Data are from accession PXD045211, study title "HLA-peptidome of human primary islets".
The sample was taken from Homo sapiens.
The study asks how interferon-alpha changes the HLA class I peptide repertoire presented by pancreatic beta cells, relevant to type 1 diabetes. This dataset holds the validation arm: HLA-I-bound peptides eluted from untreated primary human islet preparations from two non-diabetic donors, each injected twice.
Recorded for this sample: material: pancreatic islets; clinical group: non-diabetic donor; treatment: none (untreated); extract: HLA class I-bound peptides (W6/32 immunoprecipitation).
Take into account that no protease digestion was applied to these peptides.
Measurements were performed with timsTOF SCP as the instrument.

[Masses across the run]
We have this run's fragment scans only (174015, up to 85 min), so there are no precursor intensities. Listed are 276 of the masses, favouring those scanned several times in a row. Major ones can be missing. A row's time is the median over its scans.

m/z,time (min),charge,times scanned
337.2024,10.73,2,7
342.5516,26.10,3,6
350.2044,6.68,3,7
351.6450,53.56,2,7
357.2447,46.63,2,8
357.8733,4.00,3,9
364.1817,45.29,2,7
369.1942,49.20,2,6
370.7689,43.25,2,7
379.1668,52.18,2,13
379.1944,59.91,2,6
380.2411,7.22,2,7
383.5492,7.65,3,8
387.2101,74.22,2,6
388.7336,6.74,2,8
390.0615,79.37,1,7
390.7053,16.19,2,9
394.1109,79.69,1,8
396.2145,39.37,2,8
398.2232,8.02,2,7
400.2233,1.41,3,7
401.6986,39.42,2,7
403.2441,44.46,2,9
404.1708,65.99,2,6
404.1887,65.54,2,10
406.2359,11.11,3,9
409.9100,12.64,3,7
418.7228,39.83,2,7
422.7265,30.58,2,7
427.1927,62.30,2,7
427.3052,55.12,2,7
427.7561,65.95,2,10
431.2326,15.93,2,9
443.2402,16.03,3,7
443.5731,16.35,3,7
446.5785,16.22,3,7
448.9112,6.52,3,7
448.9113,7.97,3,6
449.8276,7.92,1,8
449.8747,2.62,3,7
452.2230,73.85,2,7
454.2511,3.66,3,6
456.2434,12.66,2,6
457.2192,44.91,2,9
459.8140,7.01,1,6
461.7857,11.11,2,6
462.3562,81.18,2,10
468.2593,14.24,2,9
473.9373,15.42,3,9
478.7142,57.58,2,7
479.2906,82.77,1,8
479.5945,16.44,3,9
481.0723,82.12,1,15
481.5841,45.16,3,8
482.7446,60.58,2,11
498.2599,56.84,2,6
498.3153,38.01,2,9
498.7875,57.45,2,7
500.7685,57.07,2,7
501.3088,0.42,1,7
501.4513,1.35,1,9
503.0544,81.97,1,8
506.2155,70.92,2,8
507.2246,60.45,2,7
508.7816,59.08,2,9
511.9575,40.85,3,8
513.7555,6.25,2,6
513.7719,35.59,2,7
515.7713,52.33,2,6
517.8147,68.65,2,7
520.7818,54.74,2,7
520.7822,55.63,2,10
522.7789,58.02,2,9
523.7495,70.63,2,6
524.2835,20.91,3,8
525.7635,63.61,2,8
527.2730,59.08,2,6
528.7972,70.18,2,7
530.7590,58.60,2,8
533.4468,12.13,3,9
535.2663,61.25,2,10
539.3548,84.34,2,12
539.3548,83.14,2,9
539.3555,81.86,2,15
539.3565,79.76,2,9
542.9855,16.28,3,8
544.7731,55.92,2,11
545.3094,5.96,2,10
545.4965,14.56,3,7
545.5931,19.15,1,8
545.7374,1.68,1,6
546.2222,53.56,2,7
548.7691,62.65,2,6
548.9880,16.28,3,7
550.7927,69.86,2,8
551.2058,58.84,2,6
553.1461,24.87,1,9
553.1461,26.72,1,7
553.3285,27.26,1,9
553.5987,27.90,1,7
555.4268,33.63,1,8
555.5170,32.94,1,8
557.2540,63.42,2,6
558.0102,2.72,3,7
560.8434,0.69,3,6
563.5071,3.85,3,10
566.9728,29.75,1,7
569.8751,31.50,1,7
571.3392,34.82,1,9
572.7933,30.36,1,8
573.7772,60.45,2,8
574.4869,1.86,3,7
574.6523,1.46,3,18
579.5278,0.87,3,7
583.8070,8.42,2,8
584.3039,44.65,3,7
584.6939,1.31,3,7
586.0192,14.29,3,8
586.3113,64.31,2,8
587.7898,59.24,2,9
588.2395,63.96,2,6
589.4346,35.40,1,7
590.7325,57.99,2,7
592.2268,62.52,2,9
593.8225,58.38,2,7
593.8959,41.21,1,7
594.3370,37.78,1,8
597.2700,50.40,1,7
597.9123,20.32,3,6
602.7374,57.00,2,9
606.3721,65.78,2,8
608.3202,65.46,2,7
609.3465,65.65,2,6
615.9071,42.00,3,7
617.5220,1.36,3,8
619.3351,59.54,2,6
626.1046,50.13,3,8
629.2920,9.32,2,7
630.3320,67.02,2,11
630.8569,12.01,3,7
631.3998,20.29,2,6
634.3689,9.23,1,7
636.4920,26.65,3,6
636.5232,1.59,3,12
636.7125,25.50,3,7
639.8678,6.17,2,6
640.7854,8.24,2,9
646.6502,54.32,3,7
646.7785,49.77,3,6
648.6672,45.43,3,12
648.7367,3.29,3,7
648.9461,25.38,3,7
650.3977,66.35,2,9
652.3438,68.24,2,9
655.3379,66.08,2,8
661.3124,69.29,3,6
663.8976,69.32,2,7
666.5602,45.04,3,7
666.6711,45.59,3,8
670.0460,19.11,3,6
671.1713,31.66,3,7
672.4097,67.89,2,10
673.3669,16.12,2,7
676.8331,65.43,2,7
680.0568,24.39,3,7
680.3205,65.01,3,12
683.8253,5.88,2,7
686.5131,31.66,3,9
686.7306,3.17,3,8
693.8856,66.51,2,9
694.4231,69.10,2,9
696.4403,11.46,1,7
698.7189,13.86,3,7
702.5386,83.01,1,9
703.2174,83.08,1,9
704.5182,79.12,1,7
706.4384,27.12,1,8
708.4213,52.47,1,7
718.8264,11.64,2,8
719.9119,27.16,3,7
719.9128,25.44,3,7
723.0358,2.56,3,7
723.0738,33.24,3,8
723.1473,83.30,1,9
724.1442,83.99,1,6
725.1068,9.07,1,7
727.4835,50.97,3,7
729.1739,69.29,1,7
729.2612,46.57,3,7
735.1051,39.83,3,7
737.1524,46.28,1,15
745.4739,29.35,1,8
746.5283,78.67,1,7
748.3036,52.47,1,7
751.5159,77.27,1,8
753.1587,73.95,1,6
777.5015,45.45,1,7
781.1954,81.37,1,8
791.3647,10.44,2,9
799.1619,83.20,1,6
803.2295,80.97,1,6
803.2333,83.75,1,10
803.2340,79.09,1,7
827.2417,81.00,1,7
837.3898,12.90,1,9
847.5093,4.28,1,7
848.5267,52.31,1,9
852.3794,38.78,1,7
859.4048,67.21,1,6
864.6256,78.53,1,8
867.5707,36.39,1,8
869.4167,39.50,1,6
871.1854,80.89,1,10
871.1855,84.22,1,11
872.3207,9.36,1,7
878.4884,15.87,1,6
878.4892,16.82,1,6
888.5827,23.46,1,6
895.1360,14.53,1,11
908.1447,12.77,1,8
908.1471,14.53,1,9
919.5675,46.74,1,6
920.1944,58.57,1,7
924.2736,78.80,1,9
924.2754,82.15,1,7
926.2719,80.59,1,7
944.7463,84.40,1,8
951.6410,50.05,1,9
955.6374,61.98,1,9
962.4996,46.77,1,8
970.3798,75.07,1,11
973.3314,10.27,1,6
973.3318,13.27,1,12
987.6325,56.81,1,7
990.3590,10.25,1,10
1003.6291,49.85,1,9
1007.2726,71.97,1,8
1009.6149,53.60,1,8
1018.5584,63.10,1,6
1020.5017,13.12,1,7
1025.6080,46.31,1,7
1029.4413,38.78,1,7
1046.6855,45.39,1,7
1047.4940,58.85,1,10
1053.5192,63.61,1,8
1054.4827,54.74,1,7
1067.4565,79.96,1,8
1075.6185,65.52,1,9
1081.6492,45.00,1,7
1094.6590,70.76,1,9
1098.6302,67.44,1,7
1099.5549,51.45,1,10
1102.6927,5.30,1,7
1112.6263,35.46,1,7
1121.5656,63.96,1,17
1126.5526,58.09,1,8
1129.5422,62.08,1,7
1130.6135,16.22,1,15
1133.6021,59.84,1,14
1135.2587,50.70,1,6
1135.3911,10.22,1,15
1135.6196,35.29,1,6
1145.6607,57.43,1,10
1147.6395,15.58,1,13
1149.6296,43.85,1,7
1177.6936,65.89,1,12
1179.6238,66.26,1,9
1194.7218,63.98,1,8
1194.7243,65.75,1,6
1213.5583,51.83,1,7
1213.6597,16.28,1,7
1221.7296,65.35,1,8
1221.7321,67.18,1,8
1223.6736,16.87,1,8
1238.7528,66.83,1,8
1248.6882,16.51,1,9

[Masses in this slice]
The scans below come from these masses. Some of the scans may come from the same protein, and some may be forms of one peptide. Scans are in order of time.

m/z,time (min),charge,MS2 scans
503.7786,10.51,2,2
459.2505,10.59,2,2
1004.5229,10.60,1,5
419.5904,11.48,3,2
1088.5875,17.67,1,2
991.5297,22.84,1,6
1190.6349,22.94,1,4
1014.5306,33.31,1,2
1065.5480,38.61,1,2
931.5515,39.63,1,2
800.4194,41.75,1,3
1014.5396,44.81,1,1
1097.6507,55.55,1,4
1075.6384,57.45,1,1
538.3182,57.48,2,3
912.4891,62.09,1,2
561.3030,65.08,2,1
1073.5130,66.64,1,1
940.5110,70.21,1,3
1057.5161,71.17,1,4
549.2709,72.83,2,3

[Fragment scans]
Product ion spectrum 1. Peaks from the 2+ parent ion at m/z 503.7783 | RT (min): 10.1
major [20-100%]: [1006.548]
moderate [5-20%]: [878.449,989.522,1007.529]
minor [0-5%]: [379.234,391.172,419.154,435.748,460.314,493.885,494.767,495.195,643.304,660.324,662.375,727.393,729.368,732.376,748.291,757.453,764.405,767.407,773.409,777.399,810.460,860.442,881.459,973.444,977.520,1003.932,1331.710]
Candidate peptides:
1. KTDSDIISK (prob. 90%)
Peak annotations: 460.314 [y(4)]; 494.767 [p-18^2]; 643.304 [b(6)-17]; 660.324 [b(6)]; 662.375 [y(6)]; 773.409 [b(7)]; 777.399 [y(7)]; 860.442 [b(8)]; 878.449 [y(8)]; 1006.548 [p]

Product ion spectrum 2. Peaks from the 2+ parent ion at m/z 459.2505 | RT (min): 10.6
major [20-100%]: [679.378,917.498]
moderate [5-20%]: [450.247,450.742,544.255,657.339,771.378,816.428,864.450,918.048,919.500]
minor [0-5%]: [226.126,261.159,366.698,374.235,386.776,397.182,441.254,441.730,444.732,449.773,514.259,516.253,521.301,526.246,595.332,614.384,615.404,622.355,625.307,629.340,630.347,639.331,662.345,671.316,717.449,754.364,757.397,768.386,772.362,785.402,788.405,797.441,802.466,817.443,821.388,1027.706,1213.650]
Candidate peptides:
1. THGTFLNK (prob. 99%)
Peak annotations: 261.159 [y(2)]; 374.235 [y(3)]; 397.182 [b(4)]; 450.247 [p-18^2]; 450.742 [p-17^2]; 516.253 [a(5)]; 521.301 [y(4)]; 526.246 [b(5)-18]; 544.255 [b(5)]; 622.355 [y(5)]; 629.340 [a(6)]; 639.331 [b(6)-18]; 657.339 [b(6)]; 662.345 [y(6)-17]; 679.378 [y(6)]; 754.364 [b(7)-17]; 771.378 [b(7)]; 816.428 [y(7)]; 817.443 [y(7) M+1]

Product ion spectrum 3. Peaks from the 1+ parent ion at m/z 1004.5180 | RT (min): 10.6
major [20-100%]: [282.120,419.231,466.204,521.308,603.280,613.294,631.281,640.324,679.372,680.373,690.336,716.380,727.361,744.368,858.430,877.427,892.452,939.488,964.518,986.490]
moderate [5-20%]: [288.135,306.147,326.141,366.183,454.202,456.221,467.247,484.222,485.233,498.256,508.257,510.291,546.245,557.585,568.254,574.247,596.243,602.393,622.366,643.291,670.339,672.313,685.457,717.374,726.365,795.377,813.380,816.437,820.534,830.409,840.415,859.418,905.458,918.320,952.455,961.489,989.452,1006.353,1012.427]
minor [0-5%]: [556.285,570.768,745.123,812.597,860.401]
Against scan 2, the neutral mass is about 87.02 Da heavier. Shared peaks include scan 2's y(4), y(5), y(6) and y(7). Shifted by that mass: that scan's b(5) to 631.281 (b(6) here), b(6) to 744.368 (b(7) here).
Candidate peptides:
1. STHGTFLNK (prob. 99%)
Peak annotations: 288.135 [GTF-18 internal]; 306.147 [GTF internal]; 326.141 [b(3)]; 419.231 [GTFL internal]; 456.221 [a(5)]; 466.204 [b(5)-18]; 484.222 [b(5)]; 485.233 [b(5) M+1]; 521.308 [y(4)]; 603.280 [a(6)]; 613.294 [b(6)-18]; 622.366 [y(5)]; 631.281 [b(6)]; 679.372 [y(6)]; 716.380 [a(7)]; 717.374 [a(7) M+1]; 726.365 [b(7)-18]; 744.368 [b(7)]; 816.437 [y(7)]; 830.409 [a(8)]; 840.415 [b(8)-18]; 858.430 [b(8)]; 986.490 [p-18]

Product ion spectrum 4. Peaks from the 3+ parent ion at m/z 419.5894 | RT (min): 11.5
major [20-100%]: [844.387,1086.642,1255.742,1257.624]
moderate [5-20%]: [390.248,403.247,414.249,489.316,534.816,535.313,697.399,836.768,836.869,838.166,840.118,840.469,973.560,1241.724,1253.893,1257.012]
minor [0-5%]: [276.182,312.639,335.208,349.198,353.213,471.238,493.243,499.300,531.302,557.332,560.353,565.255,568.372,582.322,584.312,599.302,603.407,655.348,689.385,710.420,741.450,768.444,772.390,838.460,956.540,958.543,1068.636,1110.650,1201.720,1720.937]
Candidate peptides:
1. GLLRQEAVSRK (prob. 99%)
Peak annotations: 349.198 [b(6)^2]; 390.248 [y(3)]; 414.249 [AVSR internal]; 489.316 [y(4)]; 534.816 [y(9)-18^2]; 535.313 [y(9)-17^2]; 560.353 [y(5)]; 568.372 [b(5)]; 689.385 [y(6)]; 697.399 [b(6)]; 768.444 [b(7)]; 956.540 [y(8)-17]; 973.560 [y(8)]; 1068.636 [y(9)-18]; 1086.642 [y(9)]; 1110.650 [b(10)]

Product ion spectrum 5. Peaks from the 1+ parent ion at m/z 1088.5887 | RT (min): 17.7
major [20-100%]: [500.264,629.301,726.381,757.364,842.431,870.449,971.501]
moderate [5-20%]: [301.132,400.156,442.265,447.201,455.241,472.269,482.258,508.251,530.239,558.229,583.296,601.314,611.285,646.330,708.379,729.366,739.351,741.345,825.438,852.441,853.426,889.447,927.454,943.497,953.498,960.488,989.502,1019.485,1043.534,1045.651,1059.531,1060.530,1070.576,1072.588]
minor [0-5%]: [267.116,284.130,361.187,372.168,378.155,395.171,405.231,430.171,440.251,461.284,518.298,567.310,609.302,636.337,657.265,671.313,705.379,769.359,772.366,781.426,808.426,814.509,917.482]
Candidate peptides:
1. KAYHEQLTV (prob. 99%)
Peak annotations: 301.132 [YH internal]; 372.168 [AYH internal]; 395.171 [HEQ internal]; 430.171 [YHE internal]; 442.265 [y(4)-18]; 472.269 [a(4)]; 482.258 [b(4)-18]; 500.264 [b(4)]; 508.251 [HEQL internal]; 558.229 [YHEQ internal]; 601.314 [a(5)]; 629.301 [b(5)]; 708.379 [y(6)-18]; 726.381 [y(6)]; 729.366 [a(6)]; 739.351 [b(6)-18]; 757.364 [b(6)]; 852.441 [b(7)-18]; 853.426 [b(7)-17]; 870.449 [b(7)]; 889.447 [y(7)]; 943.497 [a(8)]; 953.498 [b(8)-18]; 960.488 [y(8)]; 971.501 [b(8)]; 1070.576 [p-18]

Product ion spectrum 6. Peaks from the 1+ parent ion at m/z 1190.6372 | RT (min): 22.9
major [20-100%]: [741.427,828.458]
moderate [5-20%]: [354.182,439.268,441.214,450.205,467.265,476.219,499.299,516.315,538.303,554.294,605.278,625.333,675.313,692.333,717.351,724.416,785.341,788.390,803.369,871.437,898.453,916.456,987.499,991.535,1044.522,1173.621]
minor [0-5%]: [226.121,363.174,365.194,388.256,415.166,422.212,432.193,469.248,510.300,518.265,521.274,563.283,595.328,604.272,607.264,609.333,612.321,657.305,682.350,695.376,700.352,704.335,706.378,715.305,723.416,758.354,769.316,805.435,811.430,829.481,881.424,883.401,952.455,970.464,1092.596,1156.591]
Candidate peptides:
1. AQYSPQQLAGK (prob. 99%)
Peak annotations: 226.121 [PQ internal]; 354.182 [PQQ internal]; 363.174 [b(3)]; 388.256 [y(4)]; 422.212 [a(4)]; 441.214 [SPQQ internal]; 450.205 [b(4)]; 467.265 [PQQL internal]; 476.219 [QYSP internal]; 499.299 [y(5)-17]; 516.315 [y(5)]; 538.303 [PQQLA internal]; 595.328 [PQQLAG internal]; 657.305 [b(6)-18]; 675.313 [b(6)]; 724.416 [y(7)-17]; 741.427 [y(7)]; 803.369 [b(7)]; 811.430 [y(8)-17]; 828.458 [y(8)]; 898.453 [b(8)-18]; 916.456 [b(8)]; 970.464 [b(9)-17]; 987.499 [b(9)]; 991.535 [y(9)]; 1044.522 [b(10)]; 1173.621 [p-17]

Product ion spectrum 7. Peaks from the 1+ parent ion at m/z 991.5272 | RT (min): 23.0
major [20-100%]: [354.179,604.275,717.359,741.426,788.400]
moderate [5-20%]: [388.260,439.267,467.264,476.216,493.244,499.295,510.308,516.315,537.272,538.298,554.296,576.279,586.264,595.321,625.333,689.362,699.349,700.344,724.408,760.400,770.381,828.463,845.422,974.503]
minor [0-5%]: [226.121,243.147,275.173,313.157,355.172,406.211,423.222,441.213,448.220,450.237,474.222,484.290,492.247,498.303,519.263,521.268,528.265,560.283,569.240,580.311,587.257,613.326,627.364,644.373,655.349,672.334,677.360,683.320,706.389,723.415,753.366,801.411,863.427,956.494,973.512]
Against scan 6, this peptide measures about 199.11 Da lighter. Recurring here: that scan's y(4), y(5), y(7) and y(8). Moved by the same mass: that scan's b(8) to 717.359 (b(6) here), b(9) to 788.400 (b(7) here), b(10) to 845.422 (b(8) here).
Candidate peptides:
1. YSPQQLAGK (prob. 99%)
Peak annotations: 226.121 [PQ internal]; 275.173 [y(3)]; 313.157 [SPQ internal]; 354.179 [PQQ internal]; 388.260 [y(4)]; 441.213 [SPQQ internal]; 448.220 [a(4)]; 467.264 [PQQL internal]; 476.216 [b(4)]; 499.295 [y(5)-17]; 516.315 [y(5)]; 538.298 [PQQLA internal]; 576.279 [a(5)]; 586.264 [b(5)-18]; 587.257 [b(5)-17]; 595.321 [PQQLAG internal]; 604.275 [b(5)]; 644.373 [y(6)]; 689.362 [a(6)]; 699.349 [b(6)-18]; 700.344 [b(6)-17]; 717.359 [b(6)]; 724.408 [y(7)-17]; 741.426 [y(7)]; 760.400 [a(7)]; 770.381 [b(7)-18]; 788.400 [b(7)]; 828.463 [y(8)]; 845.422 [b(8)]; 973.512 [p-18]; 974.503 [p-17]

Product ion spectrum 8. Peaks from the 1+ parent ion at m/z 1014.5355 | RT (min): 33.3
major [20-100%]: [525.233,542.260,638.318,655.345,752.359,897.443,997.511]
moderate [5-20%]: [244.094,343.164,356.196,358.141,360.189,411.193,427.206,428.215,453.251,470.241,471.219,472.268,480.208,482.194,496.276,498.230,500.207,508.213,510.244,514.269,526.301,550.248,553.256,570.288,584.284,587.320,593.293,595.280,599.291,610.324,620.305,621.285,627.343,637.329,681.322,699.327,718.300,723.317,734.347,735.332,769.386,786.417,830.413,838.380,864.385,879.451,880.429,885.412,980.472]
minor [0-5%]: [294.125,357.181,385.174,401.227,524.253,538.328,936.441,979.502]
Candidate peptides:
1. ALNENINQV (prob. 99%)
Peak annotations: 244.094 [NE internal]; 356.196 [INQ internal]; 357.181 [LNE internal]; 358.141 [NEN internal]; 360.189 [y(3)]; 411.193 [b(4)-17]; 428.215 [b(4)]; 470.241 [NINQ internal]; 471.219 [LNEN internal]; 514.269 [a(5)]; 524.253 [b(5)-18]; 525.233 [b(5)-17]; 542.260 [b(5)]; 570.288 [y(5)-17]; 587.320 [y(5)]; 627.343 [a(6)]; 637.329 [b(6)-18]; 638.318 [b(6)-17]; 655.345 [b(6)]; 699.327 [y(6)-17]; 752.359 [b(7)-17]; 769.386 [b(7)]; 830.413 [y(7)]; 880.429 [b(8)-17]; 897.443 [b(8)]; 997.511 [p-17]

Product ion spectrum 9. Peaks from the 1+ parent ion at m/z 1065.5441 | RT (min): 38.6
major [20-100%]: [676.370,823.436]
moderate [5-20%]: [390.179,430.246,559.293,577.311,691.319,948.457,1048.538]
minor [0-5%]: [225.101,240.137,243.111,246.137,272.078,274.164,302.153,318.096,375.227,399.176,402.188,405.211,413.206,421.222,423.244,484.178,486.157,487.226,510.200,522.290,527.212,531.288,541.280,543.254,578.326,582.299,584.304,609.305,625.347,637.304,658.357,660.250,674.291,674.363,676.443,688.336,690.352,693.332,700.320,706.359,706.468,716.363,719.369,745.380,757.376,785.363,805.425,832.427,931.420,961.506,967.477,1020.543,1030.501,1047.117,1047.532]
Candidate peptides:
1. NQFPGFKEV (prob. 99%)
Peak annotations: 243.111 [b(2)]; 302.153 [FPG internal]; 375.227 [y(3)]; 390.179 [b(3)]; 405.211 [FKE internal]; 430.246 [PGFK internal]; 487.226 [b(4)]; 522.290 [y(4)]; 527.212 [b(5)-17]; 559.293 [PGFKE internal]; 658.357 [y(6)-18]; 674.291 [b(6)-17]; 676.370 [y(6)]; 691.319 [b(6)]; 805.425 [y(7)-18]; 823.436 [y(7)]; 931.420 [b(8)-17]; 948.457 [b(8)]; 1047.532 [p-18]

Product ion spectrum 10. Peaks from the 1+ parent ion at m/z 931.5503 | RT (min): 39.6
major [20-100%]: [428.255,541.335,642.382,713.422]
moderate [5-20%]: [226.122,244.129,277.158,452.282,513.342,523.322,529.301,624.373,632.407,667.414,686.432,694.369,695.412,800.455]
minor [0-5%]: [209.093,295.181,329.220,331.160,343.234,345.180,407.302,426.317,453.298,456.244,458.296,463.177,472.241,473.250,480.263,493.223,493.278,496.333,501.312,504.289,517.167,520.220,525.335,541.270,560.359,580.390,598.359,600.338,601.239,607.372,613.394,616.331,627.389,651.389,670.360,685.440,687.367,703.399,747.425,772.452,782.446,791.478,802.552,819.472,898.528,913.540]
Candidate peptides:
1. ALDKITASL (prob. 99%)
Peak annotations: 244.129 [DK internal]; 343.234 [KIT internal]; 428.255 [b(4)]; 513.342 [a(5)]; 523.322 [b(5)-18]; 541.335 [b(5)]; 624.373 [b(6)-18]; 632.407 [y(6)]; 642.382 [b(6)]; 695.412 [b(7)-18]; 713.422 [b(7)]; 747.425 [y(7)]; 772.452 [a(8)]; 782.446 [b(8)-18]; 800.455 [b(8)]; 913.540 [p-18]

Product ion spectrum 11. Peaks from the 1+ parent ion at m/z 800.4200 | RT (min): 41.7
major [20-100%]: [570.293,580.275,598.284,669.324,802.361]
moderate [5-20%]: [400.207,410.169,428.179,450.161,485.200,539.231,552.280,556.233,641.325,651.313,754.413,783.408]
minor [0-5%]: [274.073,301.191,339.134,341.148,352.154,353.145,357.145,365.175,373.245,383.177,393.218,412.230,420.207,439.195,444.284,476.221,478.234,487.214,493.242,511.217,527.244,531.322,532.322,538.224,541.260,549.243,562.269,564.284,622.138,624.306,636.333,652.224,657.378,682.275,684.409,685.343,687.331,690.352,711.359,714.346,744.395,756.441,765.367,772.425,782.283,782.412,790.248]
Candidate peptides:
1. GPDSAGIAL (prob. 85%)
2. DGPSAQIL (prob. 10%)
The fragments do not clearly separate these candidates.
Peak annotations (first sequence): 339.134 [b(4)-18]; 357.145 [b(4)]; 373.245 [y(4)]; 410.169 [b(5)-18]; 428.179 [b(5)]; 444.284 [y(5)]; 485.200 [b(6)]; 531.322 [y(6)]; 541.260 [PDSAGI internal]; 570.293 [a(7)]; 580.275 [b(7)-18]; 598.284 [b(7)]; 641.325 [a(8)]; 651.313 [b(8)-18]; 669.324 [b(8)]; 782.412 [p-18]

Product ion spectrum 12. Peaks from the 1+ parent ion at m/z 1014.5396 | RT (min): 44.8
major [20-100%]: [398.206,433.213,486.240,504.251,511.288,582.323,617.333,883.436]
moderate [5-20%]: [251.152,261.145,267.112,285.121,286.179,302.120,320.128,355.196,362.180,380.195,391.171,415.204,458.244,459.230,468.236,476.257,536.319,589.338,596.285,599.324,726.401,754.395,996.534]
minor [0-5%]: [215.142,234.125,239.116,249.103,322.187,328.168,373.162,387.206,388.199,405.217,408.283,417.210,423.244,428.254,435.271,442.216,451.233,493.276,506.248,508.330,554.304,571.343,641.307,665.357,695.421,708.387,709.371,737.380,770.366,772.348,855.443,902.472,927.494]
Candidate peptides:
1. SMTLAIHEI (prob. 99%)
Peak annotations: 215.142 [TL internal]; 239.116 [HE-28 internal]; 249.103 [HE-18 internal]; 251.152 [IH internal]; 261.145 [y(2)]; 267.112 [HE internal]; 286.179 [TLA internal]; 320.128 [b(3)]; 322.187 [AIH internal]; 380.195 [y(3)-18]; 398.206 [y(3)]; 405.217 [a(4)]; 415.204 [b(4)-18]; 433.213 [b(4)]; 435.271 [LAIH internal]; 451.233 [AIHE internal]; 476.257 [a(5)]; 486.240 [b(5)-18]; 493.276 [y(4)-18]; 504.251 [b(5)]; 511.288 [y(4)]; 582.323 [y(5)]; 589.338 [a(6)]; 599.324 [b(6)-18]; 617.333 [b(6)]; 726.401 [a(7)]; 754.395 [b(7)]; 855.443 [a(8)]; 883.436 [b(8)]; 927.494 [y(8)]

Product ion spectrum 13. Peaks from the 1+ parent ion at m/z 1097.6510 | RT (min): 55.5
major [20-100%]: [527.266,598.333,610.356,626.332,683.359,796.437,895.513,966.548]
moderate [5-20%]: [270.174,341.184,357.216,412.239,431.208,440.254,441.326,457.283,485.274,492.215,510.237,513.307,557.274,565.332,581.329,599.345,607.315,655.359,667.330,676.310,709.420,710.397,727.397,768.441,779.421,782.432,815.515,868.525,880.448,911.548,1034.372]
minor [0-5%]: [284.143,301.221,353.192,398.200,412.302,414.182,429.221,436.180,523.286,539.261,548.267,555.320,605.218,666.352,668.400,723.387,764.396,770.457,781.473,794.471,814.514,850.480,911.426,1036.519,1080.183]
Candidate peptides:
1. WPKDVGIVAL (prob. 99%)
Peak annotations: 284.143 [b(2)]; 341.184 [PKD internal]; 412.239 [b(3)]; 440.254 [PKDV internal]; 527.266 [b(4)]; 598.333 [a(5)]; 599.345 [a(5) M+1]; 610.356 [PKDVGI internal]; 626.332 [b(5)]; 655.359 [a(6)]; 668.400 [y(7)-18]; 683.359 [b(6)]; 768.441 [a(7)]; 779.421 [b(7)-17]; 796.437 [b(7)]; 814.514 [y(8)]; 895.513 [b(8)]; 966.548 [b(9)]

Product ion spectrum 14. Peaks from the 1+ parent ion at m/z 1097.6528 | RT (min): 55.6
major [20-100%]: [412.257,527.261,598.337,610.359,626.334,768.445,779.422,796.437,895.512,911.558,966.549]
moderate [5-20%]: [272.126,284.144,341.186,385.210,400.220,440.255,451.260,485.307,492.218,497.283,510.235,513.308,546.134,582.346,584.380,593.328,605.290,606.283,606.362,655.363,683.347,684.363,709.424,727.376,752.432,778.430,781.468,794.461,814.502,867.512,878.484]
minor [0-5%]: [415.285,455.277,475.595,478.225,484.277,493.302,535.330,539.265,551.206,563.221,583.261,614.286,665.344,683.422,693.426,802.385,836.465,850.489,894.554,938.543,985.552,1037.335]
Same precursor as scan 13 and at about the same time. Recurring here: scan 13's b(2), b(4), b(5), b(6), b(7), b(8), b(9) and y(8).
Candidate peptides:
1. WPKDVGIVAL (prob. 99%)
Peak annotations: 272.126 [DVG internal]; 284.144 [b(2)]; 341.186 [PKD internal]; 385.210 [DVGI internal]; 400.220 [KDVG internal]; 415.285 [y(4)]; 440.255 [PKDV internal]; 527.261 [b(4)]; 598.337 [a(5)]; 610.359 [PKDVGI internal]; 626.334 [b(5)]; 655.363 [a(6)]; 665.344 [b(6)-18]; 683.347 [b(6)]; 768.445 [a(7)]; 778.430 [b(7)-18]; 779.422 [b(7)-17]; 796.437 [b(7)]; 814.502 [y(8)]; 867.512 [a(8)]; 878.484 [b(8)-17]; 894.554 [y(9)-17]; 895.512 [b(8)]; 911.558 [y(9)]; 938.543 [a(9)]; 966.549 [b(9)]

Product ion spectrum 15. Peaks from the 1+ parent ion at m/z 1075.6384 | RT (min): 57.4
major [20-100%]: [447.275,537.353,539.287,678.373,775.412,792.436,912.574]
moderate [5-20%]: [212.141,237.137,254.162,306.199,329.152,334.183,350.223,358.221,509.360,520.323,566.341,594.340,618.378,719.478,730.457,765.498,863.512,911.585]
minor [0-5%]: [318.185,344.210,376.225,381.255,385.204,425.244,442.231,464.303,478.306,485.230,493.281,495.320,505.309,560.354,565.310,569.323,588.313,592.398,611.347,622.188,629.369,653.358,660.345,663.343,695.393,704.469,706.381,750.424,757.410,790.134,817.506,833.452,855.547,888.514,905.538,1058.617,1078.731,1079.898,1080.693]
Candidate peptides:
1. GLLPRPIFY (prob. 99%)
Peak annotations: 254.162 [PR internal]; 329.152 [y(2)]; 381.255 [b(4)]; 442.231 [y(3)]; 464.303 [LPRP internal]; 509.360 [a(5)]; 520.323 [b(5)-17]; 537.353 [b(5)]; 539.287 [y(4)]; 678.373 [y(5)-17]; 695.393 [y(5)]; 730.457 [b(7)-17]; 775.412 [y(6)-17]; 792.436 [y(6)]; 888.514 [y(7)-17]; 905.538 [y(7)]; 1058.617 [p-17]

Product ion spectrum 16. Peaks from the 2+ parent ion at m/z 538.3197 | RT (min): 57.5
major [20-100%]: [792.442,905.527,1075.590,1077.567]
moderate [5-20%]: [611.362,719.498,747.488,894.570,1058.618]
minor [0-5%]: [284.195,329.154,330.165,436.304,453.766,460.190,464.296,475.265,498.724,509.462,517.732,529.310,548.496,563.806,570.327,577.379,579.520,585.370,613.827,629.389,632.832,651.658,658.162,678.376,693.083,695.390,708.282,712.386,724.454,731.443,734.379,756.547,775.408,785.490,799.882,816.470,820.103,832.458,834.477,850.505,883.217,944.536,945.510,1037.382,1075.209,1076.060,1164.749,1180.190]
The same neutral mass as scan 15, in a different charge state and at about the same time. Shared peaks include that scan's y(2), y(5), y(6) and y(7).
Candidate peptides:
1. GLLPRPIFY (prob. 99%)
Peak annotations: 284.195 [b(3)]; 329.154 [y(2)]; 464.296 [LPRP internal]; 529.310 [p-18^2]; 611.362 [PRPIF internal]; 695.390 [y(5)]; 719.498 [a(7)]; 747.488 [b(7)]; 775.408 [y(6)-17]; 792.442 [y(6)]; 894.570 [b(8)]; 905.527 [y(7)]

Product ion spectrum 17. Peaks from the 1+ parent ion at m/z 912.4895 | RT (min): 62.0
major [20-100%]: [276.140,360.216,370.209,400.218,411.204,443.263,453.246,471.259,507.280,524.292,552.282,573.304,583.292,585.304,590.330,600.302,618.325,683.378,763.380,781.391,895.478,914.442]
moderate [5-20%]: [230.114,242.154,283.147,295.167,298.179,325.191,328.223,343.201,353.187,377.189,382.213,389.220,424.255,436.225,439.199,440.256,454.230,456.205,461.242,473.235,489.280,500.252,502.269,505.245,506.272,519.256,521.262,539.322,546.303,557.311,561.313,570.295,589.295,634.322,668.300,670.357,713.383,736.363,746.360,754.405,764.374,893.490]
Candidate peptides:
1. TQLGAFYI (prob. 99%)
Peak annotations: 230.114 [b(2)]; 242.154 [QL internal]; 276.140 [GAF internal]; 295.167 [y(2)]; 343.201 [b(3)]; 370.209 [QLGA internal]; 382.213 [b(4)-18]; 389.220 [LGAF internal]; 400.218 [b(4)]; 439.199 [GAFY internal]; 443.263 [a(5)]; 453.246 [b(5)-18]; 454.230 [b(5)-17]; 471.259 [b(5)]; 570.295 [y(5)]; 590.330 [a(6)]; 618.325 [b(6)]; 683.378 [y(6)]; 763.380 [b(7)-18]; 764.374 [b(7)-17]; 781.391 [b(7)]

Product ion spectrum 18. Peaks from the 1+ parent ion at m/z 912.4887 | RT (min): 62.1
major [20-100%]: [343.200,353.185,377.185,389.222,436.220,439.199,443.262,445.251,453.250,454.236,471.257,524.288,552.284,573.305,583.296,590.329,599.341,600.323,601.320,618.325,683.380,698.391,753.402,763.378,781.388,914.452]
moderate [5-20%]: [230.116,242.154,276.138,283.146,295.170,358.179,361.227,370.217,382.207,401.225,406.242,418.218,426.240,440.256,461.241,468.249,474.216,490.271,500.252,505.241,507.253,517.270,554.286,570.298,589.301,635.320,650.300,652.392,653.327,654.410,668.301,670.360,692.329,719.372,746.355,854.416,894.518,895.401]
The same precursor as scan 17 and at about the same time. Recurring here: scan 17's b(2), b(3), b(5), b(6), b(7), y(2), y(5) and y(6).
Candidate peptides:
1. TQLGAFYI (prob. 99%)
Peak annotations: 230.116 [b(2)]; 242.154 [LGA internal]; 276.138 [GAF internal]; 295.170 [y(2)]; 343.200 [b(3)]; 370.217 [QLGA internal]; 382.207 [b(4)-18]; 389.222 [LGAF internal]; 439.199 [GAFY internal]; 443.262 [a(5)]; 453.250 [b(5)-18]; 454.236 [b(5)-17]; 471.257 [b(5)]; 570.298 [y(5)]; 590.329 [a(6)]; 600.323 [b(6)-18]; 618.325 [b(6)]; 683.380 [y(6)]; 753.402 [a(7)]; 763.378 [b(7)-18]; 781.388 [b(7)]

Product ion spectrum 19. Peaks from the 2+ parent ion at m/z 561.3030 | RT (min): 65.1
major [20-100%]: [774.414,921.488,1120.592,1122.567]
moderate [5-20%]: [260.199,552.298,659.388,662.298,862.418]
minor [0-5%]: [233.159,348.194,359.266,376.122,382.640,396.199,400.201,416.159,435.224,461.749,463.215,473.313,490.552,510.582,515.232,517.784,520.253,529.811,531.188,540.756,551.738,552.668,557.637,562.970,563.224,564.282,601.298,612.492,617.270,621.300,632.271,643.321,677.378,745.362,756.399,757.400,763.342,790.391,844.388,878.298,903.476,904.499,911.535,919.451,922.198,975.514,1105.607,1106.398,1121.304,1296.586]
Candidate peptides:
1. SLFDWNVKL (prob. 99%)
Peak annotations: 260.199 [y(2)]; 348.194 [b(3)]; 359.266 [y(3)]; 400.201 [WNV internal]; 416.159 [DWN internal]; 435.224 [a(4)]; 463.215 [b(4)]; 473.313 [y(4)]; 515.232 [DWNV internal]; 517.784 [y(8)^2]; 552.298 [p-18^2]; 563.224 [FDWN internal]; 659.388 [y(5)]; 756.399 [y(6)-18]; 757.400 [y(6)-17]; 763.342 [b(6)]; 774.414 [y(6)]; 844.388 [b(7)-18]; 862.418 [b(7)]; 903.476 [y(7)-18]; 921.488 [y(7)]

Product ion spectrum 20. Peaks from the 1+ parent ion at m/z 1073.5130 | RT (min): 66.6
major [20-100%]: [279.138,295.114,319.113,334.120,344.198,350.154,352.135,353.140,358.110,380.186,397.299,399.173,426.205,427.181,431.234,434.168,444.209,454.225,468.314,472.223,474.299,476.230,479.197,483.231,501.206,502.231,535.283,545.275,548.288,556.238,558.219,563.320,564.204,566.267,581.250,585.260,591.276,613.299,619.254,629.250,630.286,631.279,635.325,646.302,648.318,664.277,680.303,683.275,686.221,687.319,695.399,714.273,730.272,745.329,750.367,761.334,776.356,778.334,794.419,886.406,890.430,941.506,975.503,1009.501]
Candidate peptides:
1. TLNDFGFM(ox)I (prob. 99%)
Peak annotations: 279.138 [y(2)]; 352.135 [GFM(ox) internal]; 426.205 [y(3)]; 427.181 [b(4)-17]; 434.168 [NDFG internal]; 444.209 [b(4)]; 483.231 [y(4)]; 591.276 [b(5)]; 630.286 [y(5)]; 631.279 [b(6)-17]; 648.318 [b(6)]; 745.329 [y(6)]; 778.334 [b(7)-17]; 1009.501 [p-64]

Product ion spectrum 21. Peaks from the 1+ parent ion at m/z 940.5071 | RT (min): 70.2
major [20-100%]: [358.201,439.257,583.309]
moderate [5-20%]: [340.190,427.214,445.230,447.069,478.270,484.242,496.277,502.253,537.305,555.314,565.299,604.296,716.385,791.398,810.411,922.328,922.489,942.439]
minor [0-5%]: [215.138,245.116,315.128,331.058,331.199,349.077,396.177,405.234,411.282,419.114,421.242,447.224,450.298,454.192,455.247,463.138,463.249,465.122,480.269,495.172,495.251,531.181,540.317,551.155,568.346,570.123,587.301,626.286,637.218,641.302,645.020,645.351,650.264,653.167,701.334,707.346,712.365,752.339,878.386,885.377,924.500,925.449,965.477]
Candidate peptides:
1. (pyro)-QLLTGSPEL (prob. 99%)
Peak annotations: 215.138 [LT internal]; 340.190 [y(3)-18]; 358.201 [y(3)]; 421.242 [b(4)-18]; 427.214 [y(4)-18]; 439.257 [b(4)]; 445.230 [y(4)]; 478.270 [b(5)-18]; 484.242 [y(5)-18]; 496.277 [b(5)]; 502.253 [y(5)]; 555.314 [a(6)]; 565.299 [b(6)-18]; 583.309 [b(6)]; 716.385 [y(7)]; 791.398 [b(8)-18]; 922.489 [p-18]

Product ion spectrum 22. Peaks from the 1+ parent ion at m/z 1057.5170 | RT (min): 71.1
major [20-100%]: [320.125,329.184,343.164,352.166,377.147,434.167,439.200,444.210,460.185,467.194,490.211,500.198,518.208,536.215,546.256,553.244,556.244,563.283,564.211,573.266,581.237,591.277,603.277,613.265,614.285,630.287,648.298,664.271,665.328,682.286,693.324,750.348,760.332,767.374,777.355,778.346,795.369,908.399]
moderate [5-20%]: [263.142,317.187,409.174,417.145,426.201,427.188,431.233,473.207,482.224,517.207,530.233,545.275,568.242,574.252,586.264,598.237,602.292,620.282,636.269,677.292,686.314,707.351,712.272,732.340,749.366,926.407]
Against scan 20, this peptide measures about 16.00 Da lighter. The peaks in common include scan 20's b(4) and b(5). Moved by the same mass: that scan's y(2) to 263.142.
Candidate peptides:
1. TLNDFGFMI (prob. 99%)
Peak annotations: 263.142 [y(2)]; 320.125 [DFG internal]; 329.184 [b(3)]; 343.164 [LND internal]; 352.166 [FGF internal]; 377.147 [NDF internal]; 426.201 [b(4)-18]; 427.188 [b(4)-17]; 434.167 [NDFG internal]; 444.210 [b(4)]; 467.194 [DFGF internal]; 563.283 [a(5)]; 573.266 [b(5)-18]; 574.252 [b(5)-17]; 591.277 [b(5)]; 630.287 [b(6)-18]; 648.298 [b(6)]; 767.374 [a(7)]; 777.355 [b(7)-18]; 778.346 [b(7)-17]; 795.369 [b(7)]; 908.399 [b(8)-18]; 926.407 [b(8)]

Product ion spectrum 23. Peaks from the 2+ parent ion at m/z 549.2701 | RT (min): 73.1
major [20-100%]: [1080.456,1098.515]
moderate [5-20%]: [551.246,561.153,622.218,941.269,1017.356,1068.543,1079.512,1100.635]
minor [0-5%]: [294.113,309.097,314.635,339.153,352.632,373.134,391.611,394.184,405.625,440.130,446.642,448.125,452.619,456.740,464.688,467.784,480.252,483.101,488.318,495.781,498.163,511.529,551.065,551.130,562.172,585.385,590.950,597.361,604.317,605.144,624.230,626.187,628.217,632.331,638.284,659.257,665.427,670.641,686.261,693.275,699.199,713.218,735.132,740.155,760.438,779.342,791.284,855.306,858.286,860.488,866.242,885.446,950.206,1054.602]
Candidate peptides: not identified

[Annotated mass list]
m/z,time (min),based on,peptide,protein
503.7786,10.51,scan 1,KTDSDIISK,SNRPB2
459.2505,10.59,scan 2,THGTFLNK,SLC4A1AP
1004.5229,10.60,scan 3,STHGTFLNK,SLC4A1AP
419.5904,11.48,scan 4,GLLRQEAVSRK,SLC4A1AP
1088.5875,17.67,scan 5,KAYHEQLTV,TUBA1C
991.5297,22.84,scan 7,YSPQQLAGK,HMGCS1
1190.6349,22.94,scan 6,AQYSPQQLAGK,HMGCS1
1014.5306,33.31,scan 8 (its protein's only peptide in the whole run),ALNENINQV,PANK2 (rests on one peptide)
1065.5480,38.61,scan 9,NQFPGFKEV,SNRPB2 (or a close relative)
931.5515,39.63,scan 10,ALDKITASL,HMGCS1
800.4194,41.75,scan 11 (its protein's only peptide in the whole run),GPDSAGIAL,CARM1 (rests on one peptide)
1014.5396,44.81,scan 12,SMTLAIHEI,DEGS1
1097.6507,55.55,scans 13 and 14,WPKDVGIVAL,HMGCS1
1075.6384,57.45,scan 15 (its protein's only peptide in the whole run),GLLPRPIFY,TRIM56 (rests on one peptide)
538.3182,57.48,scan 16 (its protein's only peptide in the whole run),GLLPRPIFY,TRIM56 (rests on one peptide)
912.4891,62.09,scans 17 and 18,TQLGAFYI,DEGS1
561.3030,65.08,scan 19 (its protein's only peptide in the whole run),SLFDWNVKL,UBE2QL1 (rests on one peptide)
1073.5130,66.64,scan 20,TLNDFGFM(ox)I,HMGCS1
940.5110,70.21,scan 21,(pyro)-QLLTGSPEL,DCPS
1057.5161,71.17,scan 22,TLNDFGFMI,HMGCS1
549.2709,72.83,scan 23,not assigned,-

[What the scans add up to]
- Scans 1 and 9: 2 peptides of U2 small nuclear ribonucleoprotein B'' (SNRPB2, P08579). These scans cover residues 85-93 and 172-180 of its 225 residues. 1 of the peptides could also come from a close relative.
- Scans 2, 3 and 4: 3 peptides of Kanadaptin (SLC4A1AP, Q9BWU0). These scans cover residues 184-192 and 388-398 of its 742 residues.
- Scans 6, 7, 10, 13, 14, 20 and 22: 5 peptides of Hydroxymethylglutaryl-CoA synthase, cytoplasmic (HMGCS1, Q01581). These scans cover residues 13-22, 254-262, 358-368 and 397-405 of its 520 residues.
- Scans 12, 17 and 18: 2 peptides of Sphingolipid delta(4)-desaturase DES1 (DEGS1, O15121). These scans cover residues 53-60 and 83-91 of its 323 residues.